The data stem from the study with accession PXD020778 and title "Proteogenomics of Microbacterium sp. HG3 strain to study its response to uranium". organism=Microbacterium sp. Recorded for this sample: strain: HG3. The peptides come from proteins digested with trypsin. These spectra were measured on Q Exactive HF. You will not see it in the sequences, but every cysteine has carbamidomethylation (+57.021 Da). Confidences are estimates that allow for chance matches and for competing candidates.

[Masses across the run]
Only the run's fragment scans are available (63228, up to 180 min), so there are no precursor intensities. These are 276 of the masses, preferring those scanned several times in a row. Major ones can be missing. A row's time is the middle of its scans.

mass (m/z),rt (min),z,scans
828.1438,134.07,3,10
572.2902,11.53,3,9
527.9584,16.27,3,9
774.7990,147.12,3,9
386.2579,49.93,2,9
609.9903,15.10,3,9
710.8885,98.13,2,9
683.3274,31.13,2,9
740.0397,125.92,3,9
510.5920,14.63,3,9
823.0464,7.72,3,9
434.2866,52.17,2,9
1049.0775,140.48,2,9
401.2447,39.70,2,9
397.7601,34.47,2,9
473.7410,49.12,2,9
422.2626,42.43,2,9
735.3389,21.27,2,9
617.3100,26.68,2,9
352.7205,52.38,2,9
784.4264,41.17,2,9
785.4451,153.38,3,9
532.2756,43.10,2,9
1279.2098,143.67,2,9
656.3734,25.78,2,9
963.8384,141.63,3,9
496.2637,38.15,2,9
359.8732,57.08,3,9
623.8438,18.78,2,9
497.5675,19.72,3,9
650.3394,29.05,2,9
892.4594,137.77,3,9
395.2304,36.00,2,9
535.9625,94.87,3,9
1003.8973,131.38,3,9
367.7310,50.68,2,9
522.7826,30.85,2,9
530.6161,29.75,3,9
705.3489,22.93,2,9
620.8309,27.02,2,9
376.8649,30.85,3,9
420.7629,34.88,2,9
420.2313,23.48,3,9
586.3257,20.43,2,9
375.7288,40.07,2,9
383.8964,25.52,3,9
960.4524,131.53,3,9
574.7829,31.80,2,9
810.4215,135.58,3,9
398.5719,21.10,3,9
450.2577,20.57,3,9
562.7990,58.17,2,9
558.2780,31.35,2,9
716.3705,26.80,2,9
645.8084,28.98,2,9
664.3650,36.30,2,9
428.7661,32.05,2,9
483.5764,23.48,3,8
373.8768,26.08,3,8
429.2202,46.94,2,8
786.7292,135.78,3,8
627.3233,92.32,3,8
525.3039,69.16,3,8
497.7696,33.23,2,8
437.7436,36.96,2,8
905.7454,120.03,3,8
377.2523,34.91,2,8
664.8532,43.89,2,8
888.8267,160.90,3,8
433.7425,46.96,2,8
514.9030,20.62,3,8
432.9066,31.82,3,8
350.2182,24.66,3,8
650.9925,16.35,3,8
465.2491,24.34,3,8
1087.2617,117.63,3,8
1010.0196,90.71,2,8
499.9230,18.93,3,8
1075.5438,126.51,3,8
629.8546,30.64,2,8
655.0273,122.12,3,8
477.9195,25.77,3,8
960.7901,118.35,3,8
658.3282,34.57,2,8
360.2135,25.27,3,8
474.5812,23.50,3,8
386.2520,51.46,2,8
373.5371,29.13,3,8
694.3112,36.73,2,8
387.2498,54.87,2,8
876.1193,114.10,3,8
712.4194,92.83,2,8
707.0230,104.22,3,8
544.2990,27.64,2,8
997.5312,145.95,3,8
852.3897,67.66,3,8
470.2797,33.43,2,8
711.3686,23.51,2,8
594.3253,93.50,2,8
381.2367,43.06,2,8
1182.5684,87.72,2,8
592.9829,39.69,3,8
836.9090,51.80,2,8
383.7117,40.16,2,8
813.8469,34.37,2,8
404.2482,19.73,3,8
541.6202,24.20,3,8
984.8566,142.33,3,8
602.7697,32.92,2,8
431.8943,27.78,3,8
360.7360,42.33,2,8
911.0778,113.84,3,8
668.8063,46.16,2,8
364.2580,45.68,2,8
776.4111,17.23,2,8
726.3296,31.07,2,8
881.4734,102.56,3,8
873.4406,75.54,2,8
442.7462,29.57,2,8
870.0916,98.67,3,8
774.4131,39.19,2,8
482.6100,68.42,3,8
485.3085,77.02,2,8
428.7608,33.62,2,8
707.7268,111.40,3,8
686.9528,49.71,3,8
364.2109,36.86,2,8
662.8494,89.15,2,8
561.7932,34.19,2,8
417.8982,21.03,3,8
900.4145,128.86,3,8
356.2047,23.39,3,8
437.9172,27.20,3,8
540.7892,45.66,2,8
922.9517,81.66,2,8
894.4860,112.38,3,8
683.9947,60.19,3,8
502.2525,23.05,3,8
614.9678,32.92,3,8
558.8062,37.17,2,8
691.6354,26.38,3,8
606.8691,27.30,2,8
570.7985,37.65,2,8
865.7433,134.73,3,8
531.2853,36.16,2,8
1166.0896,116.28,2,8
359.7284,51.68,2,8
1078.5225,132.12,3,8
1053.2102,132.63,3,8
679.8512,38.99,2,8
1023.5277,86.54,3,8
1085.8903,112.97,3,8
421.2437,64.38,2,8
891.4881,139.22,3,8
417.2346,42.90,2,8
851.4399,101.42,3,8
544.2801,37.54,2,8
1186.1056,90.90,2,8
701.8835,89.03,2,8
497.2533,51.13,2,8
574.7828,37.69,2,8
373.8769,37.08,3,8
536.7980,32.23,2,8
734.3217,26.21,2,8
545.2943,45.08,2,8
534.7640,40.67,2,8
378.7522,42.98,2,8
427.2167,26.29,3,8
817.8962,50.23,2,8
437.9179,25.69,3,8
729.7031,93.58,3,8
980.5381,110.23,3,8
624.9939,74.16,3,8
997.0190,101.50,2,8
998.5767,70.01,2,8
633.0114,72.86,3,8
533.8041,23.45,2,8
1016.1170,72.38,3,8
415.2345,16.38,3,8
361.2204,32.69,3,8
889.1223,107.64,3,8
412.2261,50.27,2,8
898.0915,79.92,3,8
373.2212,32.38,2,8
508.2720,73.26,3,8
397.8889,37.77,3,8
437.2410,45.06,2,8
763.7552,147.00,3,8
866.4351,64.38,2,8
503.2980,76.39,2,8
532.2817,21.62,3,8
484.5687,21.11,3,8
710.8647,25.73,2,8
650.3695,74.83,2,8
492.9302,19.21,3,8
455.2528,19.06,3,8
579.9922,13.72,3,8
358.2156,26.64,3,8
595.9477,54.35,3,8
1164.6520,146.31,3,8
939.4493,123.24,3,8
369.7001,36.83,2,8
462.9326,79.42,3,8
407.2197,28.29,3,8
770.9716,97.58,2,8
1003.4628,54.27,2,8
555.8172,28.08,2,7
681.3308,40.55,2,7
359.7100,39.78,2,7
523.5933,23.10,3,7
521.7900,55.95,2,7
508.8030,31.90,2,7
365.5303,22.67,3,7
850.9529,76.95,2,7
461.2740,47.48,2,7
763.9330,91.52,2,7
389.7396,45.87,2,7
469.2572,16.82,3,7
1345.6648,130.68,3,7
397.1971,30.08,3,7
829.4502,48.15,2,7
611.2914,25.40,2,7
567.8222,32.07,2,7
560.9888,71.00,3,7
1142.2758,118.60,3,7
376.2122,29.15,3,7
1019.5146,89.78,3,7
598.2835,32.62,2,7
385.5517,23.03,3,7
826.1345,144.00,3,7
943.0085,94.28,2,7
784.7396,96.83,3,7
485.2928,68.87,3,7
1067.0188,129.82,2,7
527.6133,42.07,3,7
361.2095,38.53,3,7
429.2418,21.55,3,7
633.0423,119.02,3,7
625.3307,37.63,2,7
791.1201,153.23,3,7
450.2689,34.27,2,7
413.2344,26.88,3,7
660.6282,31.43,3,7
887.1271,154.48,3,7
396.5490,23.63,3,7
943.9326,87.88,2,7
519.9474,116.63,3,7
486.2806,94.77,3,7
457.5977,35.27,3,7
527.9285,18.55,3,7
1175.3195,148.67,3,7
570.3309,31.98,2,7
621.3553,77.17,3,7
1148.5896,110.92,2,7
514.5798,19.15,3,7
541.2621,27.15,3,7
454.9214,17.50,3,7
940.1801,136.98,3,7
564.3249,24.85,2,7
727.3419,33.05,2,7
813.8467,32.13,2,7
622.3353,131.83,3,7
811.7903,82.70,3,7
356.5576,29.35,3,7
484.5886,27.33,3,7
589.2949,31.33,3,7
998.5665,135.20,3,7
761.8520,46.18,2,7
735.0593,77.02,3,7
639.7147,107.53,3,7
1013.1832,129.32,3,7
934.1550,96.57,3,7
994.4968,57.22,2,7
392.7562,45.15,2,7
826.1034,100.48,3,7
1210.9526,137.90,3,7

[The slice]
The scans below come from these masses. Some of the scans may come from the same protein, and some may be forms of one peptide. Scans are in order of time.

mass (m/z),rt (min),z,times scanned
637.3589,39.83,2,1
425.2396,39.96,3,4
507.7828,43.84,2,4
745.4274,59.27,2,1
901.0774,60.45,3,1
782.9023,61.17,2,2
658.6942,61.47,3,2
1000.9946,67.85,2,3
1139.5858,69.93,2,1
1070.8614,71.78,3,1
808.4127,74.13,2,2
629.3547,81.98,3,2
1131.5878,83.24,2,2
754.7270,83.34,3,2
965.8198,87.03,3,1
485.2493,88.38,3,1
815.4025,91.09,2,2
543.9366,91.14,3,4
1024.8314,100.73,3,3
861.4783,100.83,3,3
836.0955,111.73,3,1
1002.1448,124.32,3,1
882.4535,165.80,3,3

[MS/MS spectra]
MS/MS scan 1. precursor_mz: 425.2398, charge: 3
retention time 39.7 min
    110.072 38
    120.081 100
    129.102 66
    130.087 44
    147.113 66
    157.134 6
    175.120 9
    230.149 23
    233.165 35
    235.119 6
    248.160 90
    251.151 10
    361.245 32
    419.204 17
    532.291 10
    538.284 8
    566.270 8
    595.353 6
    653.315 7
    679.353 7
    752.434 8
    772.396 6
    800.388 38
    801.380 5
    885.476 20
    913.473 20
Best hit: IFDRFPHLTK
Reliability: 0.99
Source protein: Thiolase family protein (NMQ05_08500, A0ACD4BAB6, Microbacterium maritypicum)
Fragment ions:
- y(1), 147.113
- y(2), 248.160
- y(3), 361.245
- y(5), 595.353
- b(4), 532.291
- b(5), 679.353
- b(7), 913.473
- y(1)-H2O, 129.102
- y(1)-NH3, 130.087
- y(2)-H2O, 230.149
- a(2), 233.165
- a(7), 885.476
- internal-PH, 235.119
- internal-HL, 251.151
- internal-FDR, 419.204
- internal-RFPH, 538.284
- internal-FDRF, 566.270
- Imm-H, 110.072
- Imm-F, 120.081

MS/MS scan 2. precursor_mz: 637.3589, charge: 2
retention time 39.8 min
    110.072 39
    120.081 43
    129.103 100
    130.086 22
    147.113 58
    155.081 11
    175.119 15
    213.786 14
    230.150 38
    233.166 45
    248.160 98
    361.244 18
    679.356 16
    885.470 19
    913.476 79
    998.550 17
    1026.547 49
Same neutral mass as scan 1, in a different charge state and at about the same time. Recurring here: that scan's b(5), b(7), y(1), y(2) and y(3).
Best hit: IFDRFPHLTK
Reliability: 0.90
Source protein: Thiolase family protein (NMQ05_08500, A0ACD4BAB6, Microbacterium maritypicum)
Fragment ions:
- y(1), 147.113
- y(2), 248.160
- y(3), 361.244
- b(5), 679.356
- b(7), 913.476
- b(8), 1026.547
- y(1)-H2O, 129.103
- y(1)-NH3, 130.086
- y(2)-H2O, 230.150
- a(2), 233.166
- a(7), 885.470
- a(8), 998.550
- Imm-H, 110.072
- Imm-F, 120.081

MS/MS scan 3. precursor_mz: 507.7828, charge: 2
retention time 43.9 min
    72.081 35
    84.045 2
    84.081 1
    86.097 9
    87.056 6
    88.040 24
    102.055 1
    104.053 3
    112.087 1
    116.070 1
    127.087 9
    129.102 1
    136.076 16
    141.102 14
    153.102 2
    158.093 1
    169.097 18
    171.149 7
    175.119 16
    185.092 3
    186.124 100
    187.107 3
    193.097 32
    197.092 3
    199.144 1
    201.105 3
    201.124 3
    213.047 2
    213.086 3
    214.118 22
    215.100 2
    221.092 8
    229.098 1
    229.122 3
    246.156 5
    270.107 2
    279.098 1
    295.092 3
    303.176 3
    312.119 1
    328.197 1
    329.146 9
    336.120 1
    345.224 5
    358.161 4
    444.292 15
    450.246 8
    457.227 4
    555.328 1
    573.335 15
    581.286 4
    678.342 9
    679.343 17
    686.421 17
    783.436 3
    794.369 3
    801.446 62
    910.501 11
Best hit: NVDLEVVAR
Reliability: 0.99
Fragment ions:
- y(1), 175.119
- y(2), 246.156
- y(3), 345.224
- y(4), 444.292
- y(5), 573.335
- y(6), 686.421
- y(7), 801.446
- b(2), 214.118
- b(3), 329.146
- y(1)-NH3, 158.093
- y(3)-NH3, 328.197
- y(5)-H2O, 555.328
- y(7)-H2O, 783.436
- b(2)-NH3, 197.092
- b(3)-NH3, 312.119
- a(1), 87.056
- a(2), 186.124
- internal-VV-CO, 171.149
- internal-VD-CO, 187.107
- internal-VV, 199.144
- internal-VD, 215.100
- internal-DLE, 358.161
- internal-VDLE, 457.227
- Imm-V, 72.081
- Imm-E-H2O, 84.045
- Imm-L/I, 86.097
- Imm-D, 88.040
- Imm-E, 102.055
- Imm-R-NH3, 112.087

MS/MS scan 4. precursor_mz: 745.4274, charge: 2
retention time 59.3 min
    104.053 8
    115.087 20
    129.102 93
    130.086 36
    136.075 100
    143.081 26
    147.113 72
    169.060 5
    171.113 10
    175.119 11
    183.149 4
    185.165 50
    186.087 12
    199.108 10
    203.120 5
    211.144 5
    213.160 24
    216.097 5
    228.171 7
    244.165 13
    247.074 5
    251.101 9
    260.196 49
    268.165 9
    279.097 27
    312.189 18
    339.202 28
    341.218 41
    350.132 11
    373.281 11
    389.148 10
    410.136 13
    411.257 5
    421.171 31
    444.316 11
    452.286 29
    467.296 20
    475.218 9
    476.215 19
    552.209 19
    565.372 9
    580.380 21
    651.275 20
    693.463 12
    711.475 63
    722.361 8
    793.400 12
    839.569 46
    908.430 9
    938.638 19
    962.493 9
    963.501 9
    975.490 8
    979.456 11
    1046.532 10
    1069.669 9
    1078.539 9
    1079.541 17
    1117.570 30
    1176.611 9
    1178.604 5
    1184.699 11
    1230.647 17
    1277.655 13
Best hit: AAYDMVKPAVAIIK
Reliability: 0.99
Fragment ions:
- y(1), 147.113
- y(2), 260.196
- y(3), 373.281
- y(4), 444.316
- y(7), 711.475
- y(8), 839.569
- y(9), 938.638
- y(10), 1069.669
- y(11), 1184.699
- b(2), 143.081
- b(4), 421.171
- b(5), 552.209
- b(6), 651.275
- b(10), 1046.532
- b(11), 1117.570
- b(12), 1230.647
- y(1)-H2O, 129.102
- y(1)-NH3, 130.086
- a(2), 115.087
- internal-AV, 171.113
- internal-VK, 228.171
- internal-DM, 247.074
- internal-YD-CO, 251.101
- internal-PAV, 268.165
- internal-YD, 279.097
- internal-PAVA, 339.202
- internal-AYD, 350.132
- internal-YDM, 410.136
- internal-PAVAI, 452.286
- internal-PAVAII, 565.372
- Imm-M, 104.053
- Imm-Y, 136.075

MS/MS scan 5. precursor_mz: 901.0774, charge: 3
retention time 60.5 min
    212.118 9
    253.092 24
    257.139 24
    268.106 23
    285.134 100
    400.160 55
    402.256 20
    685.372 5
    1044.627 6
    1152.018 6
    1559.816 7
Best hit: FHDPVDDETYLYTQYEPADARR
Reliability: 0.60
Source protein: Aminopeptidase N (pepN, A0AAD3X676, Microbacterium maritypicum), if the peptide is right
Fragment ions:
- y(3), 402.256
- y(6), 685.372
- b(2), 285.134
- b(3), 400.160
- a(2), 257.139
- internal-HD, 253.092

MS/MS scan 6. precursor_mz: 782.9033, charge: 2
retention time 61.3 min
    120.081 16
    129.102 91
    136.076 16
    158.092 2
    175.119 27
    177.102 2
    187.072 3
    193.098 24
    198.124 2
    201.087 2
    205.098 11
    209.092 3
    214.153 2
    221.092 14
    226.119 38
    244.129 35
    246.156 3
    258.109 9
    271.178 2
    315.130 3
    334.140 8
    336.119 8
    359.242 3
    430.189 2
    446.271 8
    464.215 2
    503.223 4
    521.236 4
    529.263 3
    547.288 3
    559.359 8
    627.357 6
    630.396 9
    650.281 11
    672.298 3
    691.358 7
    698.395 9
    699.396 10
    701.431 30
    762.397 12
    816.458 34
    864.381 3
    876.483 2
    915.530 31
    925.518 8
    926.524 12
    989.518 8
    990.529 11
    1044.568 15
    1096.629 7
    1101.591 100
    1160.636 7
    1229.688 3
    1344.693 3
Best hit: GYDKGEVDAALSALR
Reliability: 0.99
Fragment ions:
- y(1), 175.119
- y(3), 359.242
- y(4), 446.271
- y(5), 559.359
- y(6), 630.396
- y(7), 701.431
- y(8), 816.458
- y(9), 915.530
- y(10), 1044.568
- y(11), 1101.591
- y(12), 1229.688
- b(2), 221.092
- b(3), 336.119
- b(4), 464.215
- b(5), 521.236
- b(6), 650.281
- b(8), 864.381
- y(1)-NH3, 158.092
- y(2)-NH3, 271.178
- b(5)-H2O, 503.223
- a(2), 193.098
- internal-GE, 187.072
- internal-DK, 244.129
- internal-DAA, 258.109
- Imm-Y, 136.076
Probable second peptide in the scan: FGEAGINIAGM[Oxidation]QIAR, charge 2, m/z 782.40; its peaks: b(2) 205.098, y(2) 246.156, b(3) 334.140, y(6) 691.358, y(7) 762.397, y(9) 989.518

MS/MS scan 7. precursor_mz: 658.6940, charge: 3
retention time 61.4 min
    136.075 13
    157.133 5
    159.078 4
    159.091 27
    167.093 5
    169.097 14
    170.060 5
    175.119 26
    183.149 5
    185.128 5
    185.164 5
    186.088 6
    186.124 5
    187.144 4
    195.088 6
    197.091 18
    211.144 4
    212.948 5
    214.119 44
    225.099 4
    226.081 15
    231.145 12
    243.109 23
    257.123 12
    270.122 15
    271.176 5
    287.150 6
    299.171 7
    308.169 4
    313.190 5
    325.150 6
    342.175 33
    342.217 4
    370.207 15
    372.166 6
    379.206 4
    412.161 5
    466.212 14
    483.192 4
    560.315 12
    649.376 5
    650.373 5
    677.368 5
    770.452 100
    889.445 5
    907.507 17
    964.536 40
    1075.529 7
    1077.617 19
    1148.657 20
Best hit: VNQWGGAIALGHPLAASGVR
Reliability: 0.90
Source protein: Thiolase family protein (NMQ05_08500, A0ACD4BAB6, Microbacterium maritypicum)
Fragment ions:
- y(1), 175.119
- y(6), 560.315
- y(8), 770.452
- y(9), 907.507
- y(10), 964.536
- y(11), 1077.617
- y(12), 1148.657
- b(2), 214.119
- b(3), 342.175
- b(2)-NH3, 197.091
- b(3)-NH3, 325.150
- a(2), 186.124
- internal-AI-CO, 157.133
- internal-GH-CO, 167.093
- internal-PL-CO, 183.149
- internal-AI, 185.128
- internal-GGA, 186.088
- internal-GH, 195.088
- internal-PL, 211.144
- internal-NQ, 243.109
- internal-GGAI, 299.171
- internal-LGH, 308.169
- internal-GAIA, 313.190
- internal-QWG, 372.166
- internal-ALGH, 379.206
- Imm-W, 159.091

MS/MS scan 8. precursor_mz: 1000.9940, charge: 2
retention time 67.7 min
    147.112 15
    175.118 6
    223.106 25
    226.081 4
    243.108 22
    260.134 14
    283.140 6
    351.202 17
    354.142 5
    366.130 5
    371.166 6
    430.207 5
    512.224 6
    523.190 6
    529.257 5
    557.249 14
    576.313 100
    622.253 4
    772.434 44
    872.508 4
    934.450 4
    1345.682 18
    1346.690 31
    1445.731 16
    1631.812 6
Best hit: GANQWVGDSQSVPVPQGFK
Reliability: 0.90
Fragment ions:
- y(1), 147.112
- y(3), 351.202
- y(5), 576.313
- y(7), 772.434
- y(13), 1345.682
- b(3), 243.108
- b(4), 371.166
- b(5), 557.249
- b(3)-NH3, 226.081
- b(4)-NH3, 354.142
- internal-PQG, 283.140
- internal-PQGF, 430.207

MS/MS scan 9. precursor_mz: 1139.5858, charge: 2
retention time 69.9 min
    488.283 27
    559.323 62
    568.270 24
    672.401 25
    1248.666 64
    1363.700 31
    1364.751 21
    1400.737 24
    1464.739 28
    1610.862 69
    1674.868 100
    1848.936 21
Best hit: VTAGTSSPLTDGATM[Oxidation]SLLAGGGAVK
Reliability: 0.90
Source protein: Thiolase family protein (NMQ05_08500, A0ACD4BAB6, Microbacterium maritypicum)
Fragment ions:
- y(6), 488.283
- y(7), 559.323
- y(8), 672.401
- y(14), 1248.666
- y(15), 1363.700
- y(16), 1464.739
- y(18), 1674.868
- y(20), 1848.936
- y(16)-CH4SO, 1400.737

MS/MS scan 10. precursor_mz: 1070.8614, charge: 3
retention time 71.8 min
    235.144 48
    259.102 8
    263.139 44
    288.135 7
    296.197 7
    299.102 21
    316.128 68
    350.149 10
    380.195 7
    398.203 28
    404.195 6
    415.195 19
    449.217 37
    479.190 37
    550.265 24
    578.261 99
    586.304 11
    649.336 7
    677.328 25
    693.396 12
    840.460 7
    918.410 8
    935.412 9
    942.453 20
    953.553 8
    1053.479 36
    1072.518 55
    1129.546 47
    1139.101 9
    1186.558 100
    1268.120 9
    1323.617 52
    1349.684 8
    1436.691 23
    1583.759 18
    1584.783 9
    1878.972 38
Best hit: VYWEVSGNPDGKPVVFLHGGPGSGTSPWQR
Reliability: 0.90
Fragment ions:
- y(4), 586.304
- y(10), 1072.518
- y(11), 1129.546
- y(12), 1186.558
- y(13), 1323.617
- y(14), 1436.691
- y(15), 1583.759
- y(18), 1878.972
- b(2), 263.139
- b(3), 449.217
- b(4), 578.261
- b(5), 677.328
- b(8), 935.412
- b(8)-NH3, 918.410
- a(2), 235.144
- a(4), 550.265
- a(5), 649.336
- internal-SGN, 259.102
- internal-WE-CO, 288.135
- internal-PVV, 296.197
- internal-WE, 316.128
- internal-YW, 350.149
- internal-PDGK, 398.203
- internal-WEV, 415.195
- internal-YWE, 479.190

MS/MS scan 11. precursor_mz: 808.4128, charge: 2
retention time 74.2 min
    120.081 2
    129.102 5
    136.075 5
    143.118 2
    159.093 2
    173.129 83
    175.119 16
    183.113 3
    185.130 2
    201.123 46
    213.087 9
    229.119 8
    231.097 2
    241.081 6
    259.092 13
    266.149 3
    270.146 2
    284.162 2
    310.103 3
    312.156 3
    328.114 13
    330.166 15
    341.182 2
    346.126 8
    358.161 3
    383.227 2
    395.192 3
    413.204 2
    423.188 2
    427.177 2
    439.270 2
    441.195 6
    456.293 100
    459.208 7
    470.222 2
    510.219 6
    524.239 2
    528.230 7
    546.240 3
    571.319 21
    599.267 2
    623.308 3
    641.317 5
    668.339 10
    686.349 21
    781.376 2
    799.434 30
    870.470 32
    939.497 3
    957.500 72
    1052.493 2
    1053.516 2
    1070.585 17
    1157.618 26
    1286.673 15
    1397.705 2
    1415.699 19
Best hit: TVEESLSAIDDPLAR
Reliability: 0.99
Source protein: Aminopeptidase N (pepN, A0AAD3X676, Microbacterium maritypicum)
Fragment ions:
- y(1), 175.119
- y(4), 456.293
- y(5), 571.319
- y(6), 686.349
- y(7), 799.434
- y(8), 870.470
- y(9), 957.500
- y(10), 1070.585
- y(11), 1157.618
- y(13), 1415.699
- b(2), 201.123
- b(3), 330.166
- b(4), 459.208
- b(5), 546.240
- y(4)-NH3, 439.270
- y(6)-H2O, 668.339
- y(9)-H2O, 939.497
- b(2)-H2O, 183.113
- b(3)-H2O, 312.156
- b(4)-H2O, 441.195
- b(5)-H2O, 528.230
- b(6)-H2O, 641.317
- a(2), 173.129
- internal-AI, 185.130
- internal-DP, 213.087
- internal-VE, 229.119
- internal-EE-CO, 231.097
- internal-EE-H2O, 241.081
- internal-EE, 259.092
- internal-DDP, 328.114
- internal-EES, 346.126
- internal-VEE, 358.161

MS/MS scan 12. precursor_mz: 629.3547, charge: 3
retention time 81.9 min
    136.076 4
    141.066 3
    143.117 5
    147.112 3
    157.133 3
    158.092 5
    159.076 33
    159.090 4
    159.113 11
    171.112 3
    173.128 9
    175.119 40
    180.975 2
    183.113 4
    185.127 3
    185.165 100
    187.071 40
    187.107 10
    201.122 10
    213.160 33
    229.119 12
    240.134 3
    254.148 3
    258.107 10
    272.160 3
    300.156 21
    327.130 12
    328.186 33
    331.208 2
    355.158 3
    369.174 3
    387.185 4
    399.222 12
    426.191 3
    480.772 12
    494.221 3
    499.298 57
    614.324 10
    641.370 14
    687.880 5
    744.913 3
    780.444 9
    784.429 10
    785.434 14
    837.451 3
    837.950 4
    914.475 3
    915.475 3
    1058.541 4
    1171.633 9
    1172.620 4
Best hit: VLDAISVLDYRPNLAAR
Reliability: 0.99
Source protein: LacI family transcriptional regulator (NMQ05_12630, A0ACD4B3M6, Microbacterium maritypicum)
Fragment ions:
- y(1), 175.119
- y(6), 641.370
- y(8) 2+, 480.772
- y(12) 2+, 687.880
- y(15) 2+, 837.451
- b(2), 213.160
- b(3), 328.186
- b(4), 399.222
- b(14) 2+, 785.434
- y(1)-NH3, 158.092
- y(7)-NH3, 780.444
- y(9)-NH3, 1058.541
- a(2), 185.165
- internal-AI-CO, 157.133
- internal-SV-CO, 159.113
- internal-IS-CO, 173.128
- internal-IS-H2O, 183.113
- internal-AI, 185.127
- internal-SV, 187.107
- internal-IS, 201.122
- internal-LD, 229.119
- internal-AIS-H2O, 254.148
- internal-AIS, 272.160
- internal-LDA, 300.156
- internal-DAIS, 387.185
- Imm-Y, 136.076
- y(15) 2+ isotope, 837.950
Probable second peptide in the scan: DAASVGVTASLEGIDPAGVR, charge 3, m/z 628.99; its peaks: b(2) 187.071, b(3) 258.107, y(3) 331.208, y(5) 499.298, y(6) 614.324, y(8) 784.429

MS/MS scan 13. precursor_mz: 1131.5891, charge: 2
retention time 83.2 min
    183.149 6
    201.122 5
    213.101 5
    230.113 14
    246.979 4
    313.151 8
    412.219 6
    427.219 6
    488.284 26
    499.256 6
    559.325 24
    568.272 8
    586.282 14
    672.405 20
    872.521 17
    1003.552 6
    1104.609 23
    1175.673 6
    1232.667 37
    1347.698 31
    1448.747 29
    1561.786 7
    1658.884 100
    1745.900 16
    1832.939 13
Against scan 9, the neutral mass is about 15.99 Da lighter. The peaks in common include that scan's y(6), y(7) and y(8). Moved by the same mass: scan 9's y(14) to 1232.667, y(15) to 1347.698, y(16) to 1448.747, y(18) to 1658.884, y(20) to 1832.939.
Best hit: VTAGTSSPLTDGATMSLLAGGGAVK
Reliability: 0.99
Source protein: Thiolase family protein (NMQ05_08500, A0ACD4BAB6, Microbacterium maritypicum)
Fragment ions:
- y(6), 488.284
- y(7), 559.325
- y(8), 672.405
- y(10), 872.521
- y(11), 1003.552
- y(12), 1104.609
- y(14), 1232.667
- y(15), 1347.698
- y(16), 1448.747
- y(18), 1658.884
- y(19), 1745.900
- y(20), 1832.939
- b(2), 201.122
- b(5)-H2O, 412.219
- b(6)-H2O, 499.256
- b(7)-H2O, 586.282
- internal-TAG, 230.113
- internal-PLTD, 427.219

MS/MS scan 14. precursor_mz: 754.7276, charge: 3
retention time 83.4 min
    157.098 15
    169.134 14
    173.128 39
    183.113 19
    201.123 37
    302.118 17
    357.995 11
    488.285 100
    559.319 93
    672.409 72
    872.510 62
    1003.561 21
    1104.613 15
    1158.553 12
Same neutral mass as scan 13, at another charge and at about the same time. Recurring here: scan 13's b(2), y(6), y(7), y(8), y(10), y(11) and y(12).
Best hit: VTAGTSSPLTDGATMSLLAGGGAVK
Reliability: 0.90
Source protein: Thiolase family protein (NMQ05_08500, A0ACD4BAB6, Microbacterium maritypicum)
Fragment ions:
- y(6), 488.285
- y(7), 559.319
- y(8), 672.409
- y(10), 872.510
- y(11), 1003.561
- y(12), 1104.613
- b(2), 201.123
- b(13), 1158.553
- b(2)-H2O, 183.113
- a(2), 173.128

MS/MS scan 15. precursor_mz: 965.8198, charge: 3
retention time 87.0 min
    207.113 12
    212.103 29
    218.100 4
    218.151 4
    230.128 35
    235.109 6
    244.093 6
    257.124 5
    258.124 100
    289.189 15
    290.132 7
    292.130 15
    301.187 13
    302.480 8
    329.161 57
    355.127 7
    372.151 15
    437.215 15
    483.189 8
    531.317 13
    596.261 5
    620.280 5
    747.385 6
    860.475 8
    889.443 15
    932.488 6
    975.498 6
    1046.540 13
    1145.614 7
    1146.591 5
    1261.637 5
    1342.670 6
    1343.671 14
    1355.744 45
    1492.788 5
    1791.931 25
Best hit: AWAYQQDQLPTTHPIVADITDLEAAK
Reliability: 0.99
Source protein: Aminopeptidase N (pepN, A0AAD3X676, Microbacterium maritypicum)
Fragment ions:
- y(2), 218.151
- y(3), 289.189
- y(5), 531.317
- y(7), 747.385
- y(8), 860.475
- y(9), 975.498
- y(10), 1046.540
- y(11), 1145.614
- y(13), 1355.744
- y(14), 1492.788
- y(17), 1791.931
- b(2), 258.124
- b(3), 329.161
- b(5), 620.280
- a(2), 230.128
- internal-AY-CO, 207.113
- internal-AY, 235.109
- internal-QD, 244.093
- internal-QQ, 257.124
- internal-YQ, 292.130
- internal-QQD, 372.151
- internal-PTTH, 437.215

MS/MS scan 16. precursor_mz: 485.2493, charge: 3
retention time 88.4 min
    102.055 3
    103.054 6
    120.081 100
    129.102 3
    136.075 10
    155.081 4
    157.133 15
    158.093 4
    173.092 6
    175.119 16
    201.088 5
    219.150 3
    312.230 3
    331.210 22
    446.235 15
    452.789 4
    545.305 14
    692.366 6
Best hit: AEISDVFFVDGVR
Reliability: 0.99
Source protein: Thiolase family protein (NMQ05_08500, A0ACD4BAB6, Microbacterium maritypicum)
Fragment ions:
- y(1), 175.119
- y(3), 331.210
- y(4), 446.235
- y(5), 545.305
- y(6), 692.366
- b(2), 201.088
- y(1)-NH3, 158.093
- a(2), 173.092
- Imm-E, 102.055
- Imm-F, 120.081

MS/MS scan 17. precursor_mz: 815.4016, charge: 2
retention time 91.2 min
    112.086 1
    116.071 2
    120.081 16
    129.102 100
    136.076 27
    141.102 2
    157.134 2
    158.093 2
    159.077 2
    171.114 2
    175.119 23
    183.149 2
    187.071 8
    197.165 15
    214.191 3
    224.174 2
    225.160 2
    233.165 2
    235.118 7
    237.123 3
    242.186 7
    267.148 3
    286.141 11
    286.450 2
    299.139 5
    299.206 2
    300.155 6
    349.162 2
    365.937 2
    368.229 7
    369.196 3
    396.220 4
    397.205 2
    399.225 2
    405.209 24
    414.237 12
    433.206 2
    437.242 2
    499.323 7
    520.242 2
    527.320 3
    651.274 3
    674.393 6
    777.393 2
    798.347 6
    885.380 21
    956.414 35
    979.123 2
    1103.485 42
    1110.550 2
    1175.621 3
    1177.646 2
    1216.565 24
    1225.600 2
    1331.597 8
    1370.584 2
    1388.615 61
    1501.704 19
Best hit: KIGDLFASFMDTER
Reliability: 0.99
Fragment ions:
- y(1), 175.119
- y(3), 405.209
- y(4), 520.242
- y(5), 651.274
- y(6), 798.347
- y(7), 885.380
- y(8), 956.414
- y(9), 1103.485
- y(10), 1216.565
- y(11), 1331.597
- y(12), 1388.615
- y(13), 1501.704
- b(2), 242.186
- b(3), 299.206
- b(4), 414.237
- b(5), 527.320
- b(6), 674.393
- b(11), 1225.600
- y(1)-NH3, 158.093
- b(2)-H2O, 224.174
- b(2)-NH3, 225.160
- b(4)-H2O, 396.220
- b(4)-NH3, 397.205
- a(2), 214.191
- a(5), 499.323
- internal-AS, 159.077
- internal-IG, 171.114
- internal-IGD, 286.141
- internal-IGDL, 399.225
- internal-GDLF, 433.206
- Imm-R-NH3, 112.086
- Imm-F, 120.081

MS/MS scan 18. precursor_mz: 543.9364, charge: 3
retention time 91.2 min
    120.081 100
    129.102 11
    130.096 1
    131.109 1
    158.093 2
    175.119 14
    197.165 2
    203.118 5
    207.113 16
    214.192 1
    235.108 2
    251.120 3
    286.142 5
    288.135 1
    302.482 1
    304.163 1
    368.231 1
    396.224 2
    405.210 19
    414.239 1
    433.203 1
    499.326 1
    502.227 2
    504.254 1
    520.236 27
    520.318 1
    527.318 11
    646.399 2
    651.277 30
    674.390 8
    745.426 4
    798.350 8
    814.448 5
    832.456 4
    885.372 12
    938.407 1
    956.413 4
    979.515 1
Same neutral mass as scan 17, in a different charge state and at about the same time. Shared peaks include scan 17's b(6), y(1), y(3), y(4), y(5), y(6), y(7) and y(8).
Best hit: KIGDLFASFMDTER
Reliability: 0.99
Fragment ions:
- y(1), 175.119
- y(2), 304.163
- y(3), 405.210
- y(4), 520.236
- y(5), 651.277
- y(6), 798.350
- y(7), 885.372
- y(8), 956.413
- b(4), 414.239
- b(5), 527.318
- b(6), 674.390
- b(7), 745.426
- b(8), 832.456
- b(9), 979.515
- y(1)-NH3, 158.093
- y(4)-H2O, 502.227
- y(8)-H2O, 938.407
- b(4)-H2O, 396.224
- b(8)-H2O, 814.448
- a(2), 214.192
- a(5), 499.326
- internal-SF-CO, 207.113
- internal-SF, 235.108
- internal-IGD, 286.142
- Imm-F, 120.081

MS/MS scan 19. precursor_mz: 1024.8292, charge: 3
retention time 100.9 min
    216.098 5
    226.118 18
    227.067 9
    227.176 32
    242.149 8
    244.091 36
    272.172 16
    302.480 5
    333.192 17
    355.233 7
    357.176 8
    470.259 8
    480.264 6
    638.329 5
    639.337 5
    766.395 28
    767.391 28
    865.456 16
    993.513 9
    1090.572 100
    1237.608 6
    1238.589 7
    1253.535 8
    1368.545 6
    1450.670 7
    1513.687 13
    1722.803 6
Best hit: ILQDPDTTFRFDASDLM[Oxidation]PGAVGAGTFWK
Reliability: 0.90
Fragment ions:
- y(2), 333.192
- y(3), 480.264
- y(5), 638.329
- y(7), 766.395
- y(8), 865.456
- y(10), 993.513
- y(11), 1090.572
- y(12), 1237.608
- b(2), 227.176
- b(3), 355.233
- b(4), 470.259
- b(15), 1722.803
- internal-QD-CO, 216.098
- internal-PGA, 226.118
- internal-LQ, 242.149
- internal-QD, 244.091
- internal-LQD, 357.176

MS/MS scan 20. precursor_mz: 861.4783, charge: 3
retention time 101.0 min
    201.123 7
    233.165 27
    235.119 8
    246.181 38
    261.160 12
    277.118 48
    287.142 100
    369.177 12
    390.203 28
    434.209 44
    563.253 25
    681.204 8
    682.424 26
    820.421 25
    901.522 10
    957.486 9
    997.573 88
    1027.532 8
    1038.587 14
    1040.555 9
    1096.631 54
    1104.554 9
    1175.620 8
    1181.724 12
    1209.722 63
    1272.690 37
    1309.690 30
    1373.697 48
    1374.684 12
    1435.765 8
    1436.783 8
Best hit: IRDLALLSDVLPTAFHGLM[Oxidation]EAGVK
Reliability: 0.90
Fragment ions:
- y(2), 246.181
- y(8), 820.421
- y(9), 957.486
- y(10), 1104.554
- y(13), 1373.697
- b(6), 682.424
- b(9), 997.573
- b(10), 1096.631
- b(11), 1209.722
- b(19) 2+, 1040.555
- y(13)-CH4SO, 1309.690
- a(11), 1181.724
- internal-LS, 201.123

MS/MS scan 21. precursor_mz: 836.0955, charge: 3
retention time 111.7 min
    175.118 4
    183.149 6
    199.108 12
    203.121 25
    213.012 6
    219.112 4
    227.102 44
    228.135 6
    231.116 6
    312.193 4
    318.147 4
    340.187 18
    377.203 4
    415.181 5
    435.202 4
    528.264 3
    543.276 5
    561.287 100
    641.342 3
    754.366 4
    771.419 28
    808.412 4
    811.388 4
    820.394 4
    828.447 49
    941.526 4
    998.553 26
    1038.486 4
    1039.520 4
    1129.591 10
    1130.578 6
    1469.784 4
Best hit: MVSFAFAGVQPEIMGIGPIPSTEK
Reliability: 0.90
Source protein: Thiolase family protein (NMQ05_08500, A0ACD4BAB6, Microbacterium maritypicum)
Fragment ions:
- y(3), 377.203
- y(5), 561.287
- y(7), 771.419
- y(8), 828.447
- y(9), 941.526
- y(10), 998.553
- y(11), 1129.591
- b(2), 231.116
- b(3), 318.147
- b(7), 754.366
- b(8), 811.388
- y(5)-H2O, 543.276
- a(2), 203.121
- internal-PE-CO, 199.108
- internal-FA, 219.112
- internal-PE, 227.102
- internal-VQ, 228.135
- internal-PEI, 340.187
- internal-PSTE, 415.181

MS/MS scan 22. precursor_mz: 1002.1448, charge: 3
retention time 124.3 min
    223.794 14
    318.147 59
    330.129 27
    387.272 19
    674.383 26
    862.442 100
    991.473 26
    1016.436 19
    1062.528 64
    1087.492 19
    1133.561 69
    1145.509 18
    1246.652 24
Best hit: FIM[Oxidation]HGDGELAGWVDDVIAAEGMTADIVR
Reliability: 0.90
Fragment ions:
- y(3), 387.272
- y(6), 674.383
- y(8), 862.442
- y(9), 991.473
- y(10), 1062.528
- y(11), 1133.561
- y(12), 1246.652
- b(9), 1016.436
- b(10), 1087.492
- internal-VDD, 330.129

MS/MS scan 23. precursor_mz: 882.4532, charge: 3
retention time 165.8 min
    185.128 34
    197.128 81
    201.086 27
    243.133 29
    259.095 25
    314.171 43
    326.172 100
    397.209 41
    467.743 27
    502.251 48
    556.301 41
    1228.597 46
Best hit: IAELEITEAEEFAVTAIELAPVEAS
Reliability: 0.60
Fragment ions:
- y(5), 502.251
- b(2), 185.128
- b(3), 314.171
- b(5), 556.301
- b(11), 1228.597
- internal-PVE, 326.172
- internal-APVE, 397.209

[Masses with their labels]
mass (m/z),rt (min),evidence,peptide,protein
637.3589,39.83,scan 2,IFDRFPHLTK,Thiolase family protein (A0ACD4BAB6)
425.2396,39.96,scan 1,IFDRFPHLTK,Thiolase family protein (A0ACD4BAB6)
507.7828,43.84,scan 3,NVDLEVVAR,-
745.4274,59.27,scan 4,AAYDMVKPAVAIIK,-
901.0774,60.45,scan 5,FHDPVDDETYLYTQYEPADARR (uncertain),"pepN, if the peptide is right"
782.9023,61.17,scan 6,GYDKGEVDAALSALR,-
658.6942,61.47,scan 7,VNQWGGAIALGHPLAASGVR,Thiolase family protein (A0ACD4BAB6)
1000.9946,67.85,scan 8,GANQWVGDSQSVPVPQGFK,-
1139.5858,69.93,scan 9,VTAGTSSPLTDGATM[Oxidation]SLLAGGGAVK,Thiolase family protein (A0ACD4BAB6)
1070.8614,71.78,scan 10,VYWEVSGNPDGKPVVFLHGGPGSGTSPWQR,-
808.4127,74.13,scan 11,TVEESLSAIDDPLAR,pepN
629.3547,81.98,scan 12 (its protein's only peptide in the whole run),VLDAISVLDYRPNLAAR,LacI family transcriptional regulator (A0ACD4B3M6) (rests on one peptide)
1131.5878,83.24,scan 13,VTAGTSSPLTDGATMSLLAGGGAVK,Thiolase family protein (A0ACD4BAB6)
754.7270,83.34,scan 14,VTAGTSSPLTDGATMSLLAGGGAVK,Thiolase family protein (A0ACD4BAB6)
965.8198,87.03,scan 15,AWAYQQDQLPTTHPIVADITDLEAAK,pepN
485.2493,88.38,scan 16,AEISDVFFVDGVR,Thiolase family protein (A0ACD4BAB6)
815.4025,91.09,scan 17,KIGDLFASFMDTER,-
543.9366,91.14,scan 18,KIGDLFASFMDTER,-
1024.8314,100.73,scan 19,ILQDPDTTFRFDASDLM[Oxidation]PGAVGAGTFWK,-
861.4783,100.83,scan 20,IRDLALLSDVLPTAFHGLM[Oxidation]EAGVK,-
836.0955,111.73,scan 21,MVSFAFAGVQPEIMGIGPIPSTEK,Thiolase family protein (A0ACD4BAB6)
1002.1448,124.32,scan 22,FIM[Oxidation]HGDGELAGWVDDVIAAEGMTADIVR,-
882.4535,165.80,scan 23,IAELEITEAEEFAVTAIELAPVEAS (uncertain),-

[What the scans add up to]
- Scans 1, 2, 7, 9, 13, 14, 16 and 21: 5 peptides of Thiolase family protein (NMQ05_08500, A0ACD4BAB6, Microbacterium maritypicum). These scans cover residues 2-14, 160-169, 239-263, 273-296 and 337-356 of its 401 residues.
- Scans 11 and 15: 2 peptides of Aminopeptidase N (pepN, A0AAD3X676, Microbacterium maritypicum). These scans cover residues 352-377 and 535-549 of its 829 residues. Scan 5 may belong here too.